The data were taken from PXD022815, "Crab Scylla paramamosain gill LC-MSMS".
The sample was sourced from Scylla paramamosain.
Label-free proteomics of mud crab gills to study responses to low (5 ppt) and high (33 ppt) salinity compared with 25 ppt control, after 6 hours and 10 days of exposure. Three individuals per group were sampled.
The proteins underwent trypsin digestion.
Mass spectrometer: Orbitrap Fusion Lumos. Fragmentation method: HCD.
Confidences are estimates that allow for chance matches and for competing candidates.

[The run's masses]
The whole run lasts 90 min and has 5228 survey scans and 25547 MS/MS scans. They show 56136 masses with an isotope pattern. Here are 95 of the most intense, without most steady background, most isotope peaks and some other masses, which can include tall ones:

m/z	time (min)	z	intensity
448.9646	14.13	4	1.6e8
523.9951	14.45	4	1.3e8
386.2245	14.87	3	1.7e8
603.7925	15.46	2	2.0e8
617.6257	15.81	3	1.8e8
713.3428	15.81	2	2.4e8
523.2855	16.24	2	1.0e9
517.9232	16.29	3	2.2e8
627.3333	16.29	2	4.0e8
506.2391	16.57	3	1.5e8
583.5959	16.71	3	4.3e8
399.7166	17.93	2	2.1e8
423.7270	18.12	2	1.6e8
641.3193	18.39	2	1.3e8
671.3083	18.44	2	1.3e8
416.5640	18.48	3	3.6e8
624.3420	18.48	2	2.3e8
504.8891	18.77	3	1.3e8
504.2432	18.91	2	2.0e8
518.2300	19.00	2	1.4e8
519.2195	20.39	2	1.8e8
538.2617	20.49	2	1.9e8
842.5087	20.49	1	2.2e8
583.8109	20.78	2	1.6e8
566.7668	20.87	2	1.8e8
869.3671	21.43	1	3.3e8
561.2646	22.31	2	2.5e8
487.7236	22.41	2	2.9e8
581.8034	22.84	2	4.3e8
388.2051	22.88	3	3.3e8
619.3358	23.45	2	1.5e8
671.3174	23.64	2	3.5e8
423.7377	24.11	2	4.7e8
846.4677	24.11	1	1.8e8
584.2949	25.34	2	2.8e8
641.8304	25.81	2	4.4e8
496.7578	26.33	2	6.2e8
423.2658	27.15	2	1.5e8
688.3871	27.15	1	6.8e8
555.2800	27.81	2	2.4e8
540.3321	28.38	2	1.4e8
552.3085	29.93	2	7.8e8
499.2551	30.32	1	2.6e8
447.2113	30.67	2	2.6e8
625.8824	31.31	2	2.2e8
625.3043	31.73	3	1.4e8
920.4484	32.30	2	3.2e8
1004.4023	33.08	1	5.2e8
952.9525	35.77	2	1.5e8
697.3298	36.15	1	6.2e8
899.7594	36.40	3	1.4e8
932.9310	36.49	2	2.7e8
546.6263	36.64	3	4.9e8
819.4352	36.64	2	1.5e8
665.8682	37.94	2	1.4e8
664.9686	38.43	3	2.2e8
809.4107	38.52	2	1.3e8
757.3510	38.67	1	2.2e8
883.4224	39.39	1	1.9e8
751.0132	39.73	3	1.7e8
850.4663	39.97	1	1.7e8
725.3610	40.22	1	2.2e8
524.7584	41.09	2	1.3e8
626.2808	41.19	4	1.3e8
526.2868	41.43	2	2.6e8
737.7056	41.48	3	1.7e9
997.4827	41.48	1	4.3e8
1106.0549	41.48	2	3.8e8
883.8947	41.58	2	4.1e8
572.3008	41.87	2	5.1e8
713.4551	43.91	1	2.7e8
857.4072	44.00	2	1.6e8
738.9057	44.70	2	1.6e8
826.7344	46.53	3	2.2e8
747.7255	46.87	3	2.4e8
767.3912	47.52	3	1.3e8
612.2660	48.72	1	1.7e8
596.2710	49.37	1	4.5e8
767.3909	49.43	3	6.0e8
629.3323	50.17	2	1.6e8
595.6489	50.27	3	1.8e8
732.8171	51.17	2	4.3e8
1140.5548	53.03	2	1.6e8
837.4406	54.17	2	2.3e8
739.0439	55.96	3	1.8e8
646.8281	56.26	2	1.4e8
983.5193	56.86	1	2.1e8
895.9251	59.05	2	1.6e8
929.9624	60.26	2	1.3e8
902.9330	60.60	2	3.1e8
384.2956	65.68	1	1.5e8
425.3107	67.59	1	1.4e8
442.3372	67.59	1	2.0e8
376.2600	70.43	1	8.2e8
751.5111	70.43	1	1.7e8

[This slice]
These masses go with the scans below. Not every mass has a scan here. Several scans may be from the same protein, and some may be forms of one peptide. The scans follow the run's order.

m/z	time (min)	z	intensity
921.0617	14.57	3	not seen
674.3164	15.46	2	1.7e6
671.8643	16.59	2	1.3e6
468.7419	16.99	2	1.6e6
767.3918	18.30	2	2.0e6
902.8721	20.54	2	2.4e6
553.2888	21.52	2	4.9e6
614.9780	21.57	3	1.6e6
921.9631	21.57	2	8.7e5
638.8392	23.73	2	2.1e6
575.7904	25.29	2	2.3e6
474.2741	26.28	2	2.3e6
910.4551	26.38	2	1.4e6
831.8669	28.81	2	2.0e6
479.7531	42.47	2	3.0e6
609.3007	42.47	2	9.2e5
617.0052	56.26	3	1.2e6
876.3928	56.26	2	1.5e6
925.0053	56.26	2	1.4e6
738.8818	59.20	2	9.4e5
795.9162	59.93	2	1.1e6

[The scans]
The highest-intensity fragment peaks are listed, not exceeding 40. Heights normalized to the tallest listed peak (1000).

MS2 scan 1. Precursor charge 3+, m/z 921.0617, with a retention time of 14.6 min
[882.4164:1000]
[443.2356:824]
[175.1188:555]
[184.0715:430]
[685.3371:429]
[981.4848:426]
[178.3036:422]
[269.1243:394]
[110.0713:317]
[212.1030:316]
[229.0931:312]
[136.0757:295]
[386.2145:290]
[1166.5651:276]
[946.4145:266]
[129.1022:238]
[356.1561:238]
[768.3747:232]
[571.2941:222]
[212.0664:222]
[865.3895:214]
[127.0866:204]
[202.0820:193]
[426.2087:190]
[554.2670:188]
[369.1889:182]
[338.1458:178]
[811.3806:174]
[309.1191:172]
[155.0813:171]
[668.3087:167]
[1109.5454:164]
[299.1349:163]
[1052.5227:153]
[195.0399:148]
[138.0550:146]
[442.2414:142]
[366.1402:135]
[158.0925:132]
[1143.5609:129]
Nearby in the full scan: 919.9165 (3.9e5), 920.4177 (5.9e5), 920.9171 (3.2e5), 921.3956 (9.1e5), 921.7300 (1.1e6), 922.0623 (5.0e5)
Peptide call: NNPGNSGPNSYGGGGGGSGGAVNM(+15.99)NQGPNR (60%)
Protein: RRM domain-containing protein (O3P69_019644, A0AAW0SYA2), if the peptide is right
Identified fragments:
internal-PG-CO	127.0866
immonium Y	136.0757
internal-PG	155.0813
y1-NH3	158.0925
y1	175.1188
internal-NS-H2O	184.0715
internal-NS	202.0820
b2-NH3	212.0664
internal-NP	212.1030
b2	229.0931
internal-NPG	269.1243
internal-PNS	299.1349
b3-NH3	309.1191
internal-PGNS	356.1561
b4-NH3	366.1402
y3-NH3	369.1889
y3	386.2145
y4-NH3	426.2087
y4	443.2356
y5-NH3	554.2670
y5	571.2941
y6-NH3	668.3087
y6	685.3371
y7-CH4SO	768.3747
y8-CH4SO	882.4164
y8	946.4145
y9-CH4SO	981.4848
y10-CH4SO	1052.5227
y11-CH4SO	1109.5454
y12-CH4SO	1166.5651

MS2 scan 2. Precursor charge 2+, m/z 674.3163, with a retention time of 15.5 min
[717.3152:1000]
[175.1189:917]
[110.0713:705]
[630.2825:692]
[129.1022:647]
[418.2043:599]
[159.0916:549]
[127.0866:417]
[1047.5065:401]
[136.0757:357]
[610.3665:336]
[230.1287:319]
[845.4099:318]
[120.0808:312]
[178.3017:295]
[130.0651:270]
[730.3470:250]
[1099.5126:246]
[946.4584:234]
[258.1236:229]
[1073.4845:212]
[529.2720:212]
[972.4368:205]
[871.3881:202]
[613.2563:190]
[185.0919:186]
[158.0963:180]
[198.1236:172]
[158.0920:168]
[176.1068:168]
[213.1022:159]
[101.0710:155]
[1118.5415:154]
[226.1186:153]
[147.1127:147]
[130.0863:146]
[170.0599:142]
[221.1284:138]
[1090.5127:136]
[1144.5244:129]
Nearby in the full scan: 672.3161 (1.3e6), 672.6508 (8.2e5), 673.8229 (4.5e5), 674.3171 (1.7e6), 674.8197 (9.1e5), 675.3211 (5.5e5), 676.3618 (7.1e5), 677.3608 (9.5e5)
Peptide call: no reliable match

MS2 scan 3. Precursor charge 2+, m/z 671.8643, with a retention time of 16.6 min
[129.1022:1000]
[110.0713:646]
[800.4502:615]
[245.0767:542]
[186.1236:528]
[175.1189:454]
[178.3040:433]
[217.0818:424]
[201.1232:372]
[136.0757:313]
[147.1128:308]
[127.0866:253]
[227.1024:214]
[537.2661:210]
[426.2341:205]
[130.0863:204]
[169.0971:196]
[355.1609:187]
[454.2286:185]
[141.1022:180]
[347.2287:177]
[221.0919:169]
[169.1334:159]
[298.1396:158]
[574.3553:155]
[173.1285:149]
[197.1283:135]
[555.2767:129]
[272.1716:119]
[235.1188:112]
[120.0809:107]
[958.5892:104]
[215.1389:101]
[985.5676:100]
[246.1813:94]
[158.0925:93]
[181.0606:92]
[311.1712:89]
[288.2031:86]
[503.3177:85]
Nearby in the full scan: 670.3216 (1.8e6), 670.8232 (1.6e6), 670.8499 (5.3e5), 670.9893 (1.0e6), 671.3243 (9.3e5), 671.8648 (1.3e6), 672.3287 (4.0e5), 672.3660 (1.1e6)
Peptide call: DEIGKPEAGVTVK (99%)
Protein: RRM domain-containing protein (O3P69_019644, A0AAW0SYA2)
Identified fragments:
y1-H2O	129.1022
y1-NH3	130.0863
y1	147.1128
a2	217.0818
b2	245.0767
y2	246.1813
internal-PEA	298.1396
y3	347.2287
internal-PEAG	355.1609
internal-KPEA	426.2341
internal-PEAGV	454.2286
y5	503.3177
internal-PEAGVT	555.2767
y6	574.3553
y8	800.4502
y10	985.5676

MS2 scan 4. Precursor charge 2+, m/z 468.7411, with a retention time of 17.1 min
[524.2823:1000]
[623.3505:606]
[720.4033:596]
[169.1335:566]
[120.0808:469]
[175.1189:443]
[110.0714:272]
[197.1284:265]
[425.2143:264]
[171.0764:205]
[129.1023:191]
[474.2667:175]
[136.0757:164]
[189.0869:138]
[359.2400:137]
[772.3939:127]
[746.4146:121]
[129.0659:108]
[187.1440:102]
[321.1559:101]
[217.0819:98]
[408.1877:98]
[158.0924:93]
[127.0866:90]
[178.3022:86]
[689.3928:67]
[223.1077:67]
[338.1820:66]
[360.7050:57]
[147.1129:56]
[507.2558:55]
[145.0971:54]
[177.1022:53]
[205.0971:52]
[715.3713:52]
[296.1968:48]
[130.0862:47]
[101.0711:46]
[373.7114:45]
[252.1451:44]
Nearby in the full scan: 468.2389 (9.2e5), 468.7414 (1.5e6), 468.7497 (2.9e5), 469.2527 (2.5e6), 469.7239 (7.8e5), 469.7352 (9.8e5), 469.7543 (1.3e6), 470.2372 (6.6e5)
Peptide call: TDPVVSYR (99%)
Protein: Tr-type G domain-containing protein (O3P69_015347, A0AAW0T569)
Identified fragments:
immonium Y	136.0757
y1-NH3	158.0924
internal-PV-CO	169.1335
y1	175.1189
a2	189.0869
internal-PV	197.1284
b2	217.0819
internal-PVV	296.1968
y2-NH3	321.1559
y2	338.1820
y6²⁺	360.7050
y3-NH3	408.1877
y3	425.2143
y4-NH3	507.2558
y4	524.2823
y5	623.3505
y6	720.4033

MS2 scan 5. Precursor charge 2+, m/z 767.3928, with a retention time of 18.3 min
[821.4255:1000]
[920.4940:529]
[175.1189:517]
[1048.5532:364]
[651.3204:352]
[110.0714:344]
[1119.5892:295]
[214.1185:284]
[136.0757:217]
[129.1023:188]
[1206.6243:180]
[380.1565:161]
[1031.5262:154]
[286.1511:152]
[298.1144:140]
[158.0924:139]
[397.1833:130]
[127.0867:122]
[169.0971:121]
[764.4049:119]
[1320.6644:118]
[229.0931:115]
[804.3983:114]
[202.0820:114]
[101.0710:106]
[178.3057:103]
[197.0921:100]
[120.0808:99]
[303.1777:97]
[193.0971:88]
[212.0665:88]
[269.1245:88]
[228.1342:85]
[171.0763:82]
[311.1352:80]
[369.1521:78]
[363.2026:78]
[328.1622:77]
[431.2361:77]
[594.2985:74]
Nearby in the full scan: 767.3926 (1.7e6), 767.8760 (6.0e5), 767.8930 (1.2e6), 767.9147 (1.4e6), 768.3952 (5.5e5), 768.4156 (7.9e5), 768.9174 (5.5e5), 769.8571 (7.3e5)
Peptide call: VNNSAQVGLGYQQR (99%)
Protein: Voltage-dependent anion-selective channel protein 3 (O3P69_020226, A0AAW0TLF0)
Identified fragments:
immonium Q	101.0710
immonium Y	136.0757
y1-NH3	158.0924
y1	175.1189
b2-NH3	197.0921
internal-NS	202.0820
b2	214.1185
internal-QV	228.1342
internal-NN	229.0931
y2-NH3	286.1511
y2	303.1777
b3-NH3	311.1352
b3	328.1622
b4-H2O	397.1833
y3	431.2361
y4	594.2985
y5	651.3204
y6	764.4049
y7-NH3	804.3983
y7	821.4255
y8	920.4940
y9-NH3	1031.5262
y9	1048.5532
y10	1119.5892
y11	1206.6243
y12	1320.6644

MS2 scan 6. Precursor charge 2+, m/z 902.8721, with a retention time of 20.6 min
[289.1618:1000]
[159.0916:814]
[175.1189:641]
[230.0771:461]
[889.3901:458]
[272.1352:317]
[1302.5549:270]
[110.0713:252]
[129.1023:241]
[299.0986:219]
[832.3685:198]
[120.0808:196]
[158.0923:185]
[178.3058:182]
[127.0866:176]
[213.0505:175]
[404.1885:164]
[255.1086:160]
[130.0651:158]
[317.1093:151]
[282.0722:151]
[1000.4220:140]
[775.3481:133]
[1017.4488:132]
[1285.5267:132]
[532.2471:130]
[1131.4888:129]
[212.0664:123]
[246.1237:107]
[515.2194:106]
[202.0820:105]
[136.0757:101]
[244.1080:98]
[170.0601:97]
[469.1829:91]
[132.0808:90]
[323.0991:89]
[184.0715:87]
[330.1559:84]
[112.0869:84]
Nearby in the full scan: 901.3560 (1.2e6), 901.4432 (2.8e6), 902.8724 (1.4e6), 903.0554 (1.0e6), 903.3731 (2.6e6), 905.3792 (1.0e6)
Peptide call: NDSWGNNQGGGWQDNR (99%)
Protein: RRM domain-containing protein (O3P69_019644, A0AAW0SYA2)
Identified fragments:
immonium R-NH3	112.0869
y1-NH3	158.0923
immonium W	159.0916
y1	175.1189
a2	202.0820
b2-H2O	212.0664
b2-NH3	213.0505
b2	230.0771
internal-WG	244.1080
y2-NH3	272.1352
y2	289.1618
b3-H2O	299.0986
b3	317.1093
y3	404.1885
y4-NH3	515.2194
y4	532.2471
y6	775.3481
y7	832.3685
y8	889.3901
y9-NH3	1000.4220
y9	1017.4488
y10	1131.4888
y12-NH3	1285.5267
y12	1302.5549

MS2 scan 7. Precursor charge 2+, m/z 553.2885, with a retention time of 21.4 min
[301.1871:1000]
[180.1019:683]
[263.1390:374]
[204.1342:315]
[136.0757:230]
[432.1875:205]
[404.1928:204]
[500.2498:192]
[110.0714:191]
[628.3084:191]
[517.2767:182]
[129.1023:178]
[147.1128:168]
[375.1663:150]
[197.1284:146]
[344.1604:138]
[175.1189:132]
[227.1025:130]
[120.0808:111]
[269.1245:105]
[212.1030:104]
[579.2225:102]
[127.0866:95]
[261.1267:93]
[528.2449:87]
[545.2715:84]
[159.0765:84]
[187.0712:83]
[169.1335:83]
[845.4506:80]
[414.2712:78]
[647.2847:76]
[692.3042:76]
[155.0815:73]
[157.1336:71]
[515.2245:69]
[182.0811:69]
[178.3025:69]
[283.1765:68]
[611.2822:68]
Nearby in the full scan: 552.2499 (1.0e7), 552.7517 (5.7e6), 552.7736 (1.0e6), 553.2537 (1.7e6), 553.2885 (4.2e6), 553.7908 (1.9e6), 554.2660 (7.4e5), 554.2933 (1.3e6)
Peptide call: IM(+15.99)GPNYIPGK (99%)
Protein: Tr-type G domain-containing protein (O3P69_015347, A0AAW0T569)
Identified fragments:
y1-H2O	129.1023
immonium Y	136.0757
y1	147.1128
b2-CH4SO	197.1284
y2	204.1342
b2	261.1267
internal-GPN	269.1245
y3-H2O	283.1765
y3	301.1871
internal-PNY	375.1663
y4	414.2712
internal-GPNY	432.1875
b6-CH4SO	628.3084
b6	692.3042
y8	845.4506

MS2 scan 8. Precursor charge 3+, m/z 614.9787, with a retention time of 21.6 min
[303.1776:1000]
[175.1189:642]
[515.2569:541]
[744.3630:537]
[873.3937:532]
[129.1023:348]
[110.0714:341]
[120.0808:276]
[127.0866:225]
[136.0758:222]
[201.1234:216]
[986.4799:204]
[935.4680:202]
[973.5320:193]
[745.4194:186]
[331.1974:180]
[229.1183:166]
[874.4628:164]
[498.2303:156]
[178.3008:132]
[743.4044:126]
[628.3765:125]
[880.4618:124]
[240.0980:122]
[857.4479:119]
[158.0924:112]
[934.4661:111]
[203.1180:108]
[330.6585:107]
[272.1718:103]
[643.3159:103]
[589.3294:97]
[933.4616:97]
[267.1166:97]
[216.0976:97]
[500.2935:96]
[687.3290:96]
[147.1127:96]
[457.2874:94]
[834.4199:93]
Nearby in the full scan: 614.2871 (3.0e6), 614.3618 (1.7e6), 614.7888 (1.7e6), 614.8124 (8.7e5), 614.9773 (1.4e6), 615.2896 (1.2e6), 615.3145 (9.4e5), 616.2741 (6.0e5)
Peptide call: KLSDENADLITQPDQR (99%)
Protein: Tr-type G domain-containing protein (O3P69_015347, A0AAW0T569)
Identified fragments:
y1-NH3	158.0924
y1	175.1189
internal-LS	201.1234
internal-DL	229.1183
y2	303.1776
y4-NH3	498.2303
y4	515.2569
y5	643.3159
b6	687.3290
y6	744.3630
y7	857.4479
b8	873.3937
b9	986.4799

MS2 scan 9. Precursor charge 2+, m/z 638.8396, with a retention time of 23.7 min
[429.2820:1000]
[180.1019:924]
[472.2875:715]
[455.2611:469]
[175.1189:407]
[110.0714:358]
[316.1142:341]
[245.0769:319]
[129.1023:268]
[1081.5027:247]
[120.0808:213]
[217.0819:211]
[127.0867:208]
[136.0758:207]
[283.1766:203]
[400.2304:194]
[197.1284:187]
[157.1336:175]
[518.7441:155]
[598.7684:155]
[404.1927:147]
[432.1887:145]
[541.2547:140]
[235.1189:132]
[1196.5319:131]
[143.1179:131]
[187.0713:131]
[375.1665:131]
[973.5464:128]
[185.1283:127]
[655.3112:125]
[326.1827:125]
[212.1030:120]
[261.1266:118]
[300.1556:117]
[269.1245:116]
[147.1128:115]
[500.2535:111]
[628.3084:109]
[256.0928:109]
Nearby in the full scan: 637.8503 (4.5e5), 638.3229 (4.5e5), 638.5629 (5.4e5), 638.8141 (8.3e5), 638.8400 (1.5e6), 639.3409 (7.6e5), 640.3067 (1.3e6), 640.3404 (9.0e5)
Peptide call: IM(+15.99)GPNYIPGK(+43.01)K (35%)
Protein: Tr-type G domain-containing protein (O3P69_015347, A0AAW0T569), if the peptide is right
Identified fragments:
y1-H2O	129.1023
immonium Y	136.0758
y1	147.1128
b2-CH4SO	197.1284
b2	261.1266
y4-NH3	455.2611
y4	472.2875
b6-CH4SO	628.3084

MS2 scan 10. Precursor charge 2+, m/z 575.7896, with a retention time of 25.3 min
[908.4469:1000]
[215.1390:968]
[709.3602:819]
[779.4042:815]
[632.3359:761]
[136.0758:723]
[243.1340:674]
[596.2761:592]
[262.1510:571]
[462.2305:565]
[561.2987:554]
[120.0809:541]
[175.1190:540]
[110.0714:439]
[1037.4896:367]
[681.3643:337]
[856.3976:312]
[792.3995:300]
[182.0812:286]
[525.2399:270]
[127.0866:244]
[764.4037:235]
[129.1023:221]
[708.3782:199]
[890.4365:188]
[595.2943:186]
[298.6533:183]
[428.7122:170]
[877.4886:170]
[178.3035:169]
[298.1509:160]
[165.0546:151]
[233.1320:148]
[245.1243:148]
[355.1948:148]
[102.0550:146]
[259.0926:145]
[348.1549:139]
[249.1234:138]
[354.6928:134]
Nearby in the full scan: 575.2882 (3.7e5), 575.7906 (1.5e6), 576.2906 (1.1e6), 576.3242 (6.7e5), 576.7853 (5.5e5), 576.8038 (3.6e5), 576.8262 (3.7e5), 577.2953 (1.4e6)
Peptide call: LEEFAVAESR (99%)
Protein: Aldehyde dehydrogenase domain-containing protein (O3P69_002230, A0AAW0V5D6)
Identified fragments:
immonium E	102.0550
immonium F	120.0809
y1	175.1190
a2	215.1390
b2	243.1340
y2-NH3	245.1243
internal-EE	259.0926
y2	262.1510
internal-EFA	348.1549
y4	462.2305
y5	561.2987
y6	632.3359
y7	779.4042
y8-H2O	890.4365
y8	908.4469
y9	1037.4896

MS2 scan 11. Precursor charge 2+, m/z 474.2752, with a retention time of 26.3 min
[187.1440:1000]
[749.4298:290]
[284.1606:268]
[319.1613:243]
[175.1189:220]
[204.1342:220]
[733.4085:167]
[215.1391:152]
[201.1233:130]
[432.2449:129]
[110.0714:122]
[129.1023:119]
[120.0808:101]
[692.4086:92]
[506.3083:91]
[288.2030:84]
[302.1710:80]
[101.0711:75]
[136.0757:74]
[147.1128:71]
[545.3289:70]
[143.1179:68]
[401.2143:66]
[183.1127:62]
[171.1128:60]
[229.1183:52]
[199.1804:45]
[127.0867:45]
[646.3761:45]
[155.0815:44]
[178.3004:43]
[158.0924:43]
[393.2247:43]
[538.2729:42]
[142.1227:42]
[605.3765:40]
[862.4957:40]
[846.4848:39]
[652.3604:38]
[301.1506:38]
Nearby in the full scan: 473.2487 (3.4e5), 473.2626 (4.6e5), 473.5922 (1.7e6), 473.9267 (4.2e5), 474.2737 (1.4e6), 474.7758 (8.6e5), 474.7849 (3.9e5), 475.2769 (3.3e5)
Peptide call: TLSTLIDGK (99%)
Protein: Voltage-dependent anion-selective channel protein 3 (O3P69_020226, A0AAW0TLF0)
Identified fragments:
y1-H2O	129.1023
y1	147.1128
internal-LS-H2O	183.1127
a2	187.1440
internal-LS	201.1233
y2	204.1342
b2	215.1391
internal-ID	229.1183
b3-H2O	284.1606
y3-H2O	301.1506
b3	302.1710
y3	319.1613
y4	432.2449
y5	545.3289
y6	646.3761
y7	733.4085
y8	846.4848

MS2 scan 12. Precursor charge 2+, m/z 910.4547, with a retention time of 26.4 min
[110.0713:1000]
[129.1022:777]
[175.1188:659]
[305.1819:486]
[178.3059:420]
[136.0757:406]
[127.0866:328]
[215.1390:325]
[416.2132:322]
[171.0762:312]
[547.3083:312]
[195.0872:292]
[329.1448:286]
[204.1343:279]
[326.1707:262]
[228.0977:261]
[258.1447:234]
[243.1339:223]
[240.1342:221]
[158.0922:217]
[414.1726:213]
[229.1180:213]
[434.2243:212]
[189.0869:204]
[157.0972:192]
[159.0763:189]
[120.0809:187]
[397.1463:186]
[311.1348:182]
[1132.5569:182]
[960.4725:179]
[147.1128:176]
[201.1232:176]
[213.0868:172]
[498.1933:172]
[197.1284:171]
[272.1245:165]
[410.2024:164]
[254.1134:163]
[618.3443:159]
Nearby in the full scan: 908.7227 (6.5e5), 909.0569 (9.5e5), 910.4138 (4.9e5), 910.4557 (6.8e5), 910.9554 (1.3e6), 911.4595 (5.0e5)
Peptide call: TSTGVEITAGGNNALETGK (99%)
Protein: Voltage-dependent anion-selective channel protein 3 (O3P69_020226, A0AAW0TLF0)
Identified fragments:
y1-H2O	129.1022
y1	147.1128
b2-H2O	171.0762
b2	189.0869
y2	204.1343
internal-TGV-H2O	240.1342
internal-TGV	258.1447
b3-H2O	272.1245
y3	305.1819
b4-H2O	329.1448
y4-H2O	416.2132
y4	434.2243
y5	547.3083
y6	618.3443
y10	960.4725
y12	1132.5569

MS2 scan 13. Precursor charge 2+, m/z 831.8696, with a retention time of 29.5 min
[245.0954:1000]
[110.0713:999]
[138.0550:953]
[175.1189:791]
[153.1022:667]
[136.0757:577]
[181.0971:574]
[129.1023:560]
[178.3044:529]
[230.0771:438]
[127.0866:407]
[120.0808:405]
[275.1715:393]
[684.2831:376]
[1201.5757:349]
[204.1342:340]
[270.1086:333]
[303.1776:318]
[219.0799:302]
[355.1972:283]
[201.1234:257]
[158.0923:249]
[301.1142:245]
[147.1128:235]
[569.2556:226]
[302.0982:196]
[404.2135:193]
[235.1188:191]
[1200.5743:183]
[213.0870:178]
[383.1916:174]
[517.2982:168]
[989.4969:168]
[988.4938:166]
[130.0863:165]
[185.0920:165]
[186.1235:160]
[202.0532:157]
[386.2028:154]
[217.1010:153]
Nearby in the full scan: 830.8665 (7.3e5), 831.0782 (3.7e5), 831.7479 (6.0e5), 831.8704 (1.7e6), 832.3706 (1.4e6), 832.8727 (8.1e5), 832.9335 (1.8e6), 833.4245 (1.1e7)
Peptide call: AM(+15.99)PM(+15.99)PDGLADDIEAGK (99%)
Protein: Tr-type G domain-containing protein (O3P69_015347, A0AAW0T569)
Identified fragments:
y1-H2O	129.1023
y1-NH3	130.0863
y1	147.1128
y2-H2O	186.1235
y2	204.1342
b2	219.0799
y3	275.1715
y4-H2O	386.2028
y4	404.2135
y5	517.2982
y10	988.4938
y10 13C	989.4969
y12	1200.5743

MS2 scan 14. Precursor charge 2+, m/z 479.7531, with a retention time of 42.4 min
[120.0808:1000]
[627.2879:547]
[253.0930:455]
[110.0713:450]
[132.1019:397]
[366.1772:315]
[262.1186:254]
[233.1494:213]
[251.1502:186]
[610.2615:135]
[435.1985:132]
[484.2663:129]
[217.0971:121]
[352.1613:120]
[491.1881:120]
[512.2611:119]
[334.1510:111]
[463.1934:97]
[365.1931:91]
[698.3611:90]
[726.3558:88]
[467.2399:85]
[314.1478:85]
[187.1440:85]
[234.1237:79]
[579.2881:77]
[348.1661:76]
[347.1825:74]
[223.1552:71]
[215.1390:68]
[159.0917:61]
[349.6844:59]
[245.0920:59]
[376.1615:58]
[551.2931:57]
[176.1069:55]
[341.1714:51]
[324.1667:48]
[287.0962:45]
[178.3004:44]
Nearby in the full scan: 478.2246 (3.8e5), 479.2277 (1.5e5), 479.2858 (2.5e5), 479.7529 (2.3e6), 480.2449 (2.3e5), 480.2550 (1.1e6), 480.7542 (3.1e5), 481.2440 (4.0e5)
Peptide call: FNLHDVTL (98%)
Protein: Tr-type G domain-containing protein (O3P69_015347, A0AAW0T569)
Identified fragments:
immonium H	110.0713
immonium F	120.0808
y1	132.1019
y2-H2O	215.1390
internal-LH-CO	223.1552
y2	233.1494
a2	234.1237
b2-NH3	245.0920
internal-LH	251.1502
internal-HD	253.0930
b2	262.1186
b5²⁺	314.1478
internal-HDV	352.1613
internal-NLH	365.1931
internal-LHD	366.1772
a4	484.2663
b4	512.2611
b5-NH3	610.2615
b5	627.2879
a6	698.3611
b6	726.3558

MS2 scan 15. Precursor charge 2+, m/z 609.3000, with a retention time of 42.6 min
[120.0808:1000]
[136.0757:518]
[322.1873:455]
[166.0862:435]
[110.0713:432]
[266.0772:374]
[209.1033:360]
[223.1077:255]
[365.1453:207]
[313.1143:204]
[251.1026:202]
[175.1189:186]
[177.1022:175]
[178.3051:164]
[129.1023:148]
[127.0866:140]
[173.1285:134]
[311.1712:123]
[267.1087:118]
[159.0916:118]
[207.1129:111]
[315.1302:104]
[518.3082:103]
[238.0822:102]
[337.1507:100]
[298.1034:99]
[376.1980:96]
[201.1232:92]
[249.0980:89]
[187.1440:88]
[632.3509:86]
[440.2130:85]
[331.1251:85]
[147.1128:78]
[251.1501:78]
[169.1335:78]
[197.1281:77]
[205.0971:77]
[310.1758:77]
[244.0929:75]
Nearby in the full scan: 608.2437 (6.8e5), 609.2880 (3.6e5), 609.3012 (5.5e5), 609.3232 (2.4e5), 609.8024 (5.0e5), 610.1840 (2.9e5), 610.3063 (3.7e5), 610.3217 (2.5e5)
Peptide call: AHLPVNESFGF (99%)
Protein: Tr-type G domain-containing protein (O3P69_015347, A0AAW0T569)
Identified fragments:
immonium H	110.0713
immonium F	120.0808
y1	166.0862
internal-PV-CO	169.1335
internal-PV	197.1281
y2-H2O	205.0971
b2	209.1033
y2	223.1077
internal-NE	244.0929
internal-HL	251.1501
internal-PVN	311.1712
internal-NES-H2O	313.1143
b3	322.1873
internal-NES	331.1251
internal-PVNE	440.2130
b5	518.3082
b6	632.3509

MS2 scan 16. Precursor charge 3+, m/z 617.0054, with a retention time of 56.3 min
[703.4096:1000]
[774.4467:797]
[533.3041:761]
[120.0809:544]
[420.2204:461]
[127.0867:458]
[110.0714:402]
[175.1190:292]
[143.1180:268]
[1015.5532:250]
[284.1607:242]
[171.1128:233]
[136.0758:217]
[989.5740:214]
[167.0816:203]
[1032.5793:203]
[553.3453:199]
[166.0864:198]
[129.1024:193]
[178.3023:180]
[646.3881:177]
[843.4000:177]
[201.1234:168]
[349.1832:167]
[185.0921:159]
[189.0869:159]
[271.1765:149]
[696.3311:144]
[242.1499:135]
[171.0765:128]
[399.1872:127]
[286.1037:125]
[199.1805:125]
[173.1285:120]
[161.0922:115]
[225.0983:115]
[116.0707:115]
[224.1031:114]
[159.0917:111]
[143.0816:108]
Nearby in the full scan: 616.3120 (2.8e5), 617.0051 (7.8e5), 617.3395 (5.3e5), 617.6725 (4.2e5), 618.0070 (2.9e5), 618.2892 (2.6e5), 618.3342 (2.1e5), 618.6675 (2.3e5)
Peptide call: STLTDSLVSK(+43.01)AGIIASSR (90%)
Protein: Tr-type G domain-containing protein (O3P69_015347, A0AAW0T569)
Identified fragments:
internal-GI-CO	143.1180
a2	161.0922
b2-H2O	171.0765
internal-GI	171.1128
internal-SL-CO	173.1285
y1	175.1190
b2	189.0869
internal-SL	201.1234
internal-AGI	242.1499
b3-H2O	284.1607
y3	349.1832
y4	420.2204
y5	533.3041
y6	646.3881
y7	703.4096
y8	774.4467
y10-NH3	1015.5532
y10	1032.5793

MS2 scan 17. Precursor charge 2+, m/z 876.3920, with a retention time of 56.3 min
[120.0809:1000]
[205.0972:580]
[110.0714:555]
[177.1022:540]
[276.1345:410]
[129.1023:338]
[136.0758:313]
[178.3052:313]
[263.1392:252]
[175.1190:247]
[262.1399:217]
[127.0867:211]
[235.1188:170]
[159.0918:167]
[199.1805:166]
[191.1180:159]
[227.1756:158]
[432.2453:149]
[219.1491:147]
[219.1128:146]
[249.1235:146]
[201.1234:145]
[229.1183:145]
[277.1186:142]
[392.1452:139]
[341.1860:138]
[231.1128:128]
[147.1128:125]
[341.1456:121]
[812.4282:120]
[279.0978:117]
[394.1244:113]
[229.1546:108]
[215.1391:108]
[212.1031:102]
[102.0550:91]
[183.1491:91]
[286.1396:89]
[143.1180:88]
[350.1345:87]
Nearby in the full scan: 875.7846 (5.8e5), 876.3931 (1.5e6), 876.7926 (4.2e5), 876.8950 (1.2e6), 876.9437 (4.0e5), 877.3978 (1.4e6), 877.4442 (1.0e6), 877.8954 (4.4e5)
Peptide call: GFAFVEFEDYDAVDK (90%)
Protein: RRM domain-containing protein (O3P69_019644, A0AAW0SYA2)
Identified fragments:
immonium E	102.0550
immonium F	120.0809
y1-H2O	129.1023
immonium Y	136.0758
y1	147.1128
a2	177.1022
b2	205.0972
y2	262.1399
b3	276.1345
internal-DAV	286.1396
internal-YDA	350.1345
internal-FED	392.1452
internal-DYD	394.1244
y4	432.2453

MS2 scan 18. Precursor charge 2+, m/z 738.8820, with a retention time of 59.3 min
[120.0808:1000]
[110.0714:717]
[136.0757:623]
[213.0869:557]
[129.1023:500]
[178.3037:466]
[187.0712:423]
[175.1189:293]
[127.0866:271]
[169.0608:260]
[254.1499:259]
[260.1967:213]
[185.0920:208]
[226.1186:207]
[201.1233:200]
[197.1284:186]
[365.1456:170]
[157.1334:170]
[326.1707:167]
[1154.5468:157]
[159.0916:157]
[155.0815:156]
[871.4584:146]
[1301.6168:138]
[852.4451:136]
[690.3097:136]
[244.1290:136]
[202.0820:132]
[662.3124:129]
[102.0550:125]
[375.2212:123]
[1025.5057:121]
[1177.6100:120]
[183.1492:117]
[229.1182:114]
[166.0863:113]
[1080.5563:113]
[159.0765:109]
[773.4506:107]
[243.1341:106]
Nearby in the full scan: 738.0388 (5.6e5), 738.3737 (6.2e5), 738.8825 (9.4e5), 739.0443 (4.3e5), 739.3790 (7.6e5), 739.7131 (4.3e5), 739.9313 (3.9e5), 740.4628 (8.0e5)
Peptide call: EGLPDLSNYLDKL (99%)
Protein: Tr-type G domain-containing protein (O3P69_015347, A0AAW0T569)
Identified fragments:
a1	102.0550
immonium Y	136.0757
a2	159.0765
b2-H2O	169.0608
b2	187.0712
y2	260.1967
internal-LPD	326.1707
internal-SNY	365.1456
y3	375.2212
internal-PDLSNY	690.3097
y7	852.4451
y9	1080.5563
y10	1177.6100

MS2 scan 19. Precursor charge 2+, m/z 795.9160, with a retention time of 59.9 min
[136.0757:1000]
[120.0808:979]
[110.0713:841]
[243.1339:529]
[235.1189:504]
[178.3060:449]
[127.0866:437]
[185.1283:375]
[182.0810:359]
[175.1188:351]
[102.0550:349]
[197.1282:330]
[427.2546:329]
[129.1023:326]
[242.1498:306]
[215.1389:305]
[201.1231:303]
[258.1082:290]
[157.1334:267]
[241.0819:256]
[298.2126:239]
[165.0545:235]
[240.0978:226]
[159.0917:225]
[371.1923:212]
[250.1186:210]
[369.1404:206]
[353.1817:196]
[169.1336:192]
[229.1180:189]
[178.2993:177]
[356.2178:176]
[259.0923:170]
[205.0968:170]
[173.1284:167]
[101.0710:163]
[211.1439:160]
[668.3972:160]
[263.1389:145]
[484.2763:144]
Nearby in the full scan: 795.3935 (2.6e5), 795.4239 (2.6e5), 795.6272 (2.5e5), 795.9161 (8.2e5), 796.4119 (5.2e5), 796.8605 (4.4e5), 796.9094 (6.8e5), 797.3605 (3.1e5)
Peptide call: ALLELQLEQEELY (75%)
Protein: Tr-type G domain-containing protein (O3P69_015347, A0AAW0T569), if the peptide is right
Identified fragments:
immonium Q	101.0710
immonium E	102.0550
immonium Y	136.0757
a2	157.1334
y1	182.0810
b2	185.1283
b3	298.2126
internal-ELQ-H2O	353.1817
internal-LLE	356.2178
internal-ELQ	371.1923
b4	427.2546
internal-LELQ	484.2763
b6	668.3972

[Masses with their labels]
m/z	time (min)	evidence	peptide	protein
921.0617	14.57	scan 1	NNPGNSGPNSYGGGGGGSGGAVNM(+15.99)NQGPNR (uncertain)	RRM domain-containing protein (A0AAW0SYA2), if the peptide is right
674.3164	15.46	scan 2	unknown	-
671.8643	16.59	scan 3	DEIGKPEAGVTVK	RRM domain-containing protein (A0AAW0SYA2)
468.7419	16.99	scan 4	TDPVVSYR	Tr-type G domain-containing protein (A0AAW0T569)
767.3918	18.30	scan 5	VNNSAQVGLGYQQR	Voltage-dependent anion-selective channel protein 3 (A0AAW0TLF0)
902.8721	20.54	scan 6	NDSWGNNQGGGWQDNR	RRM domain-containing protein (A0AAW0SYA2)
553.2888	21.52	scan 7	IM(+15.99)GPNYIPGK	Tr-type G domain-containing protein (A0AAW0T569)
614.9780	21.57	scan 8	KLSDENADLITQPDQR	Tr-type G domain-containing protein (A0AAW0T569)
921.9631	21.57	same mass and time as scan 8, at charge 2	KLSDENADLITQPDQR	Tr-type G domain-containing protein (A0AAW0T569)
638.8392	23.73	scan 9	IM(+15.99)GPNYIPGK(+43.01)K (only a guess)	Tr-type G domain-containing protein (A0AAW0T569), if the peptide is right
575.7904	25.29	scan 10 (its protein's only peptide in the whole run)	LEEFAVAESR	Aldehyde dehydrogenase domain-containing protein (A0AAW0V5D6) (rests on one peptide)
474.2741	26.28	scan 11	TLSTLIDGK	Voltage-dependent anion-selective channel protein 3 (A0AAW0TLF0)
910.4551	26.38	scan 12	TSTGVEITAGGNNALETGK	Voltage-dependent anion-selective channel protein 3 (A0AAW0TLF0)
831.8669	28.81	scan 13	AM(+15.99)PM(+15.99)PDGLADDIEAGK	Tr-type G domain-containing protein (A0AAW0T569)
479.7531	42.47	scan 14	FNLHDVTL	Tr-type G domain-containing protein (A0AAW0T569)
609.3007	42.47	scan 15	AHLPVNESFGF	Tr-type G domain-containing protein (A0AAW0T569)
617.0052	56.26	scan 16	STLTDSLVSK(+43.01)AGIIASSR	Tr-type G domain-containing protein (A0AAW0T569)
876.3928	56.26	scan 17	GFAFVEFEDYDAVDK	RRM domain-containing protein (A0AAW0SYA2)
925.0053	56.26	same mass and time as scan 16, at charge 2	STLTDSLVSK(+43.01)AGIIASSR	Tr-type G domain-containing protein (A0AAW0T569)
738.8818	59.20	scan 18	EGLPDLSNYLDKL	Tr-type G domain-containing protein (A0AAW0T569)
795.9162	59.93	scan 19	ALLELQLEQEELY (uncertain)	Tr-type G domain-containing protein (A0AAW0T569), if the peptide is right

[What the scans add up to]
- Scans 3, 6 and 17: 3 peptides of RRM domain-containing protein (O3P69_019644, A0AAW0SYA2). These scans cover residues 115-127, 169-183 and 236-251 of its 386 residues. Scan 1 may belong here too.
- Scans 4, 7, 8, 13, 14, 15, 16 and 18: 8 peptides of Tr-type G domain-containing protein (O3P69_015347, A0AAW0T569). These scans cover residues 33-50, 80-95, 415-424, 559-566, 592-607, 688-695, 772-782 and 834-846 of its 846 residues. Scans 9 and 19 may belong here too.
- Scans 5, 11 and 12: 3 peptides of Voltage-dependent anion-selective channel protein 3 (O3P69_020226, A0AAW0TLF0). These scans cover residues 34-52, 236-249 and 257-265 of its 282 residues.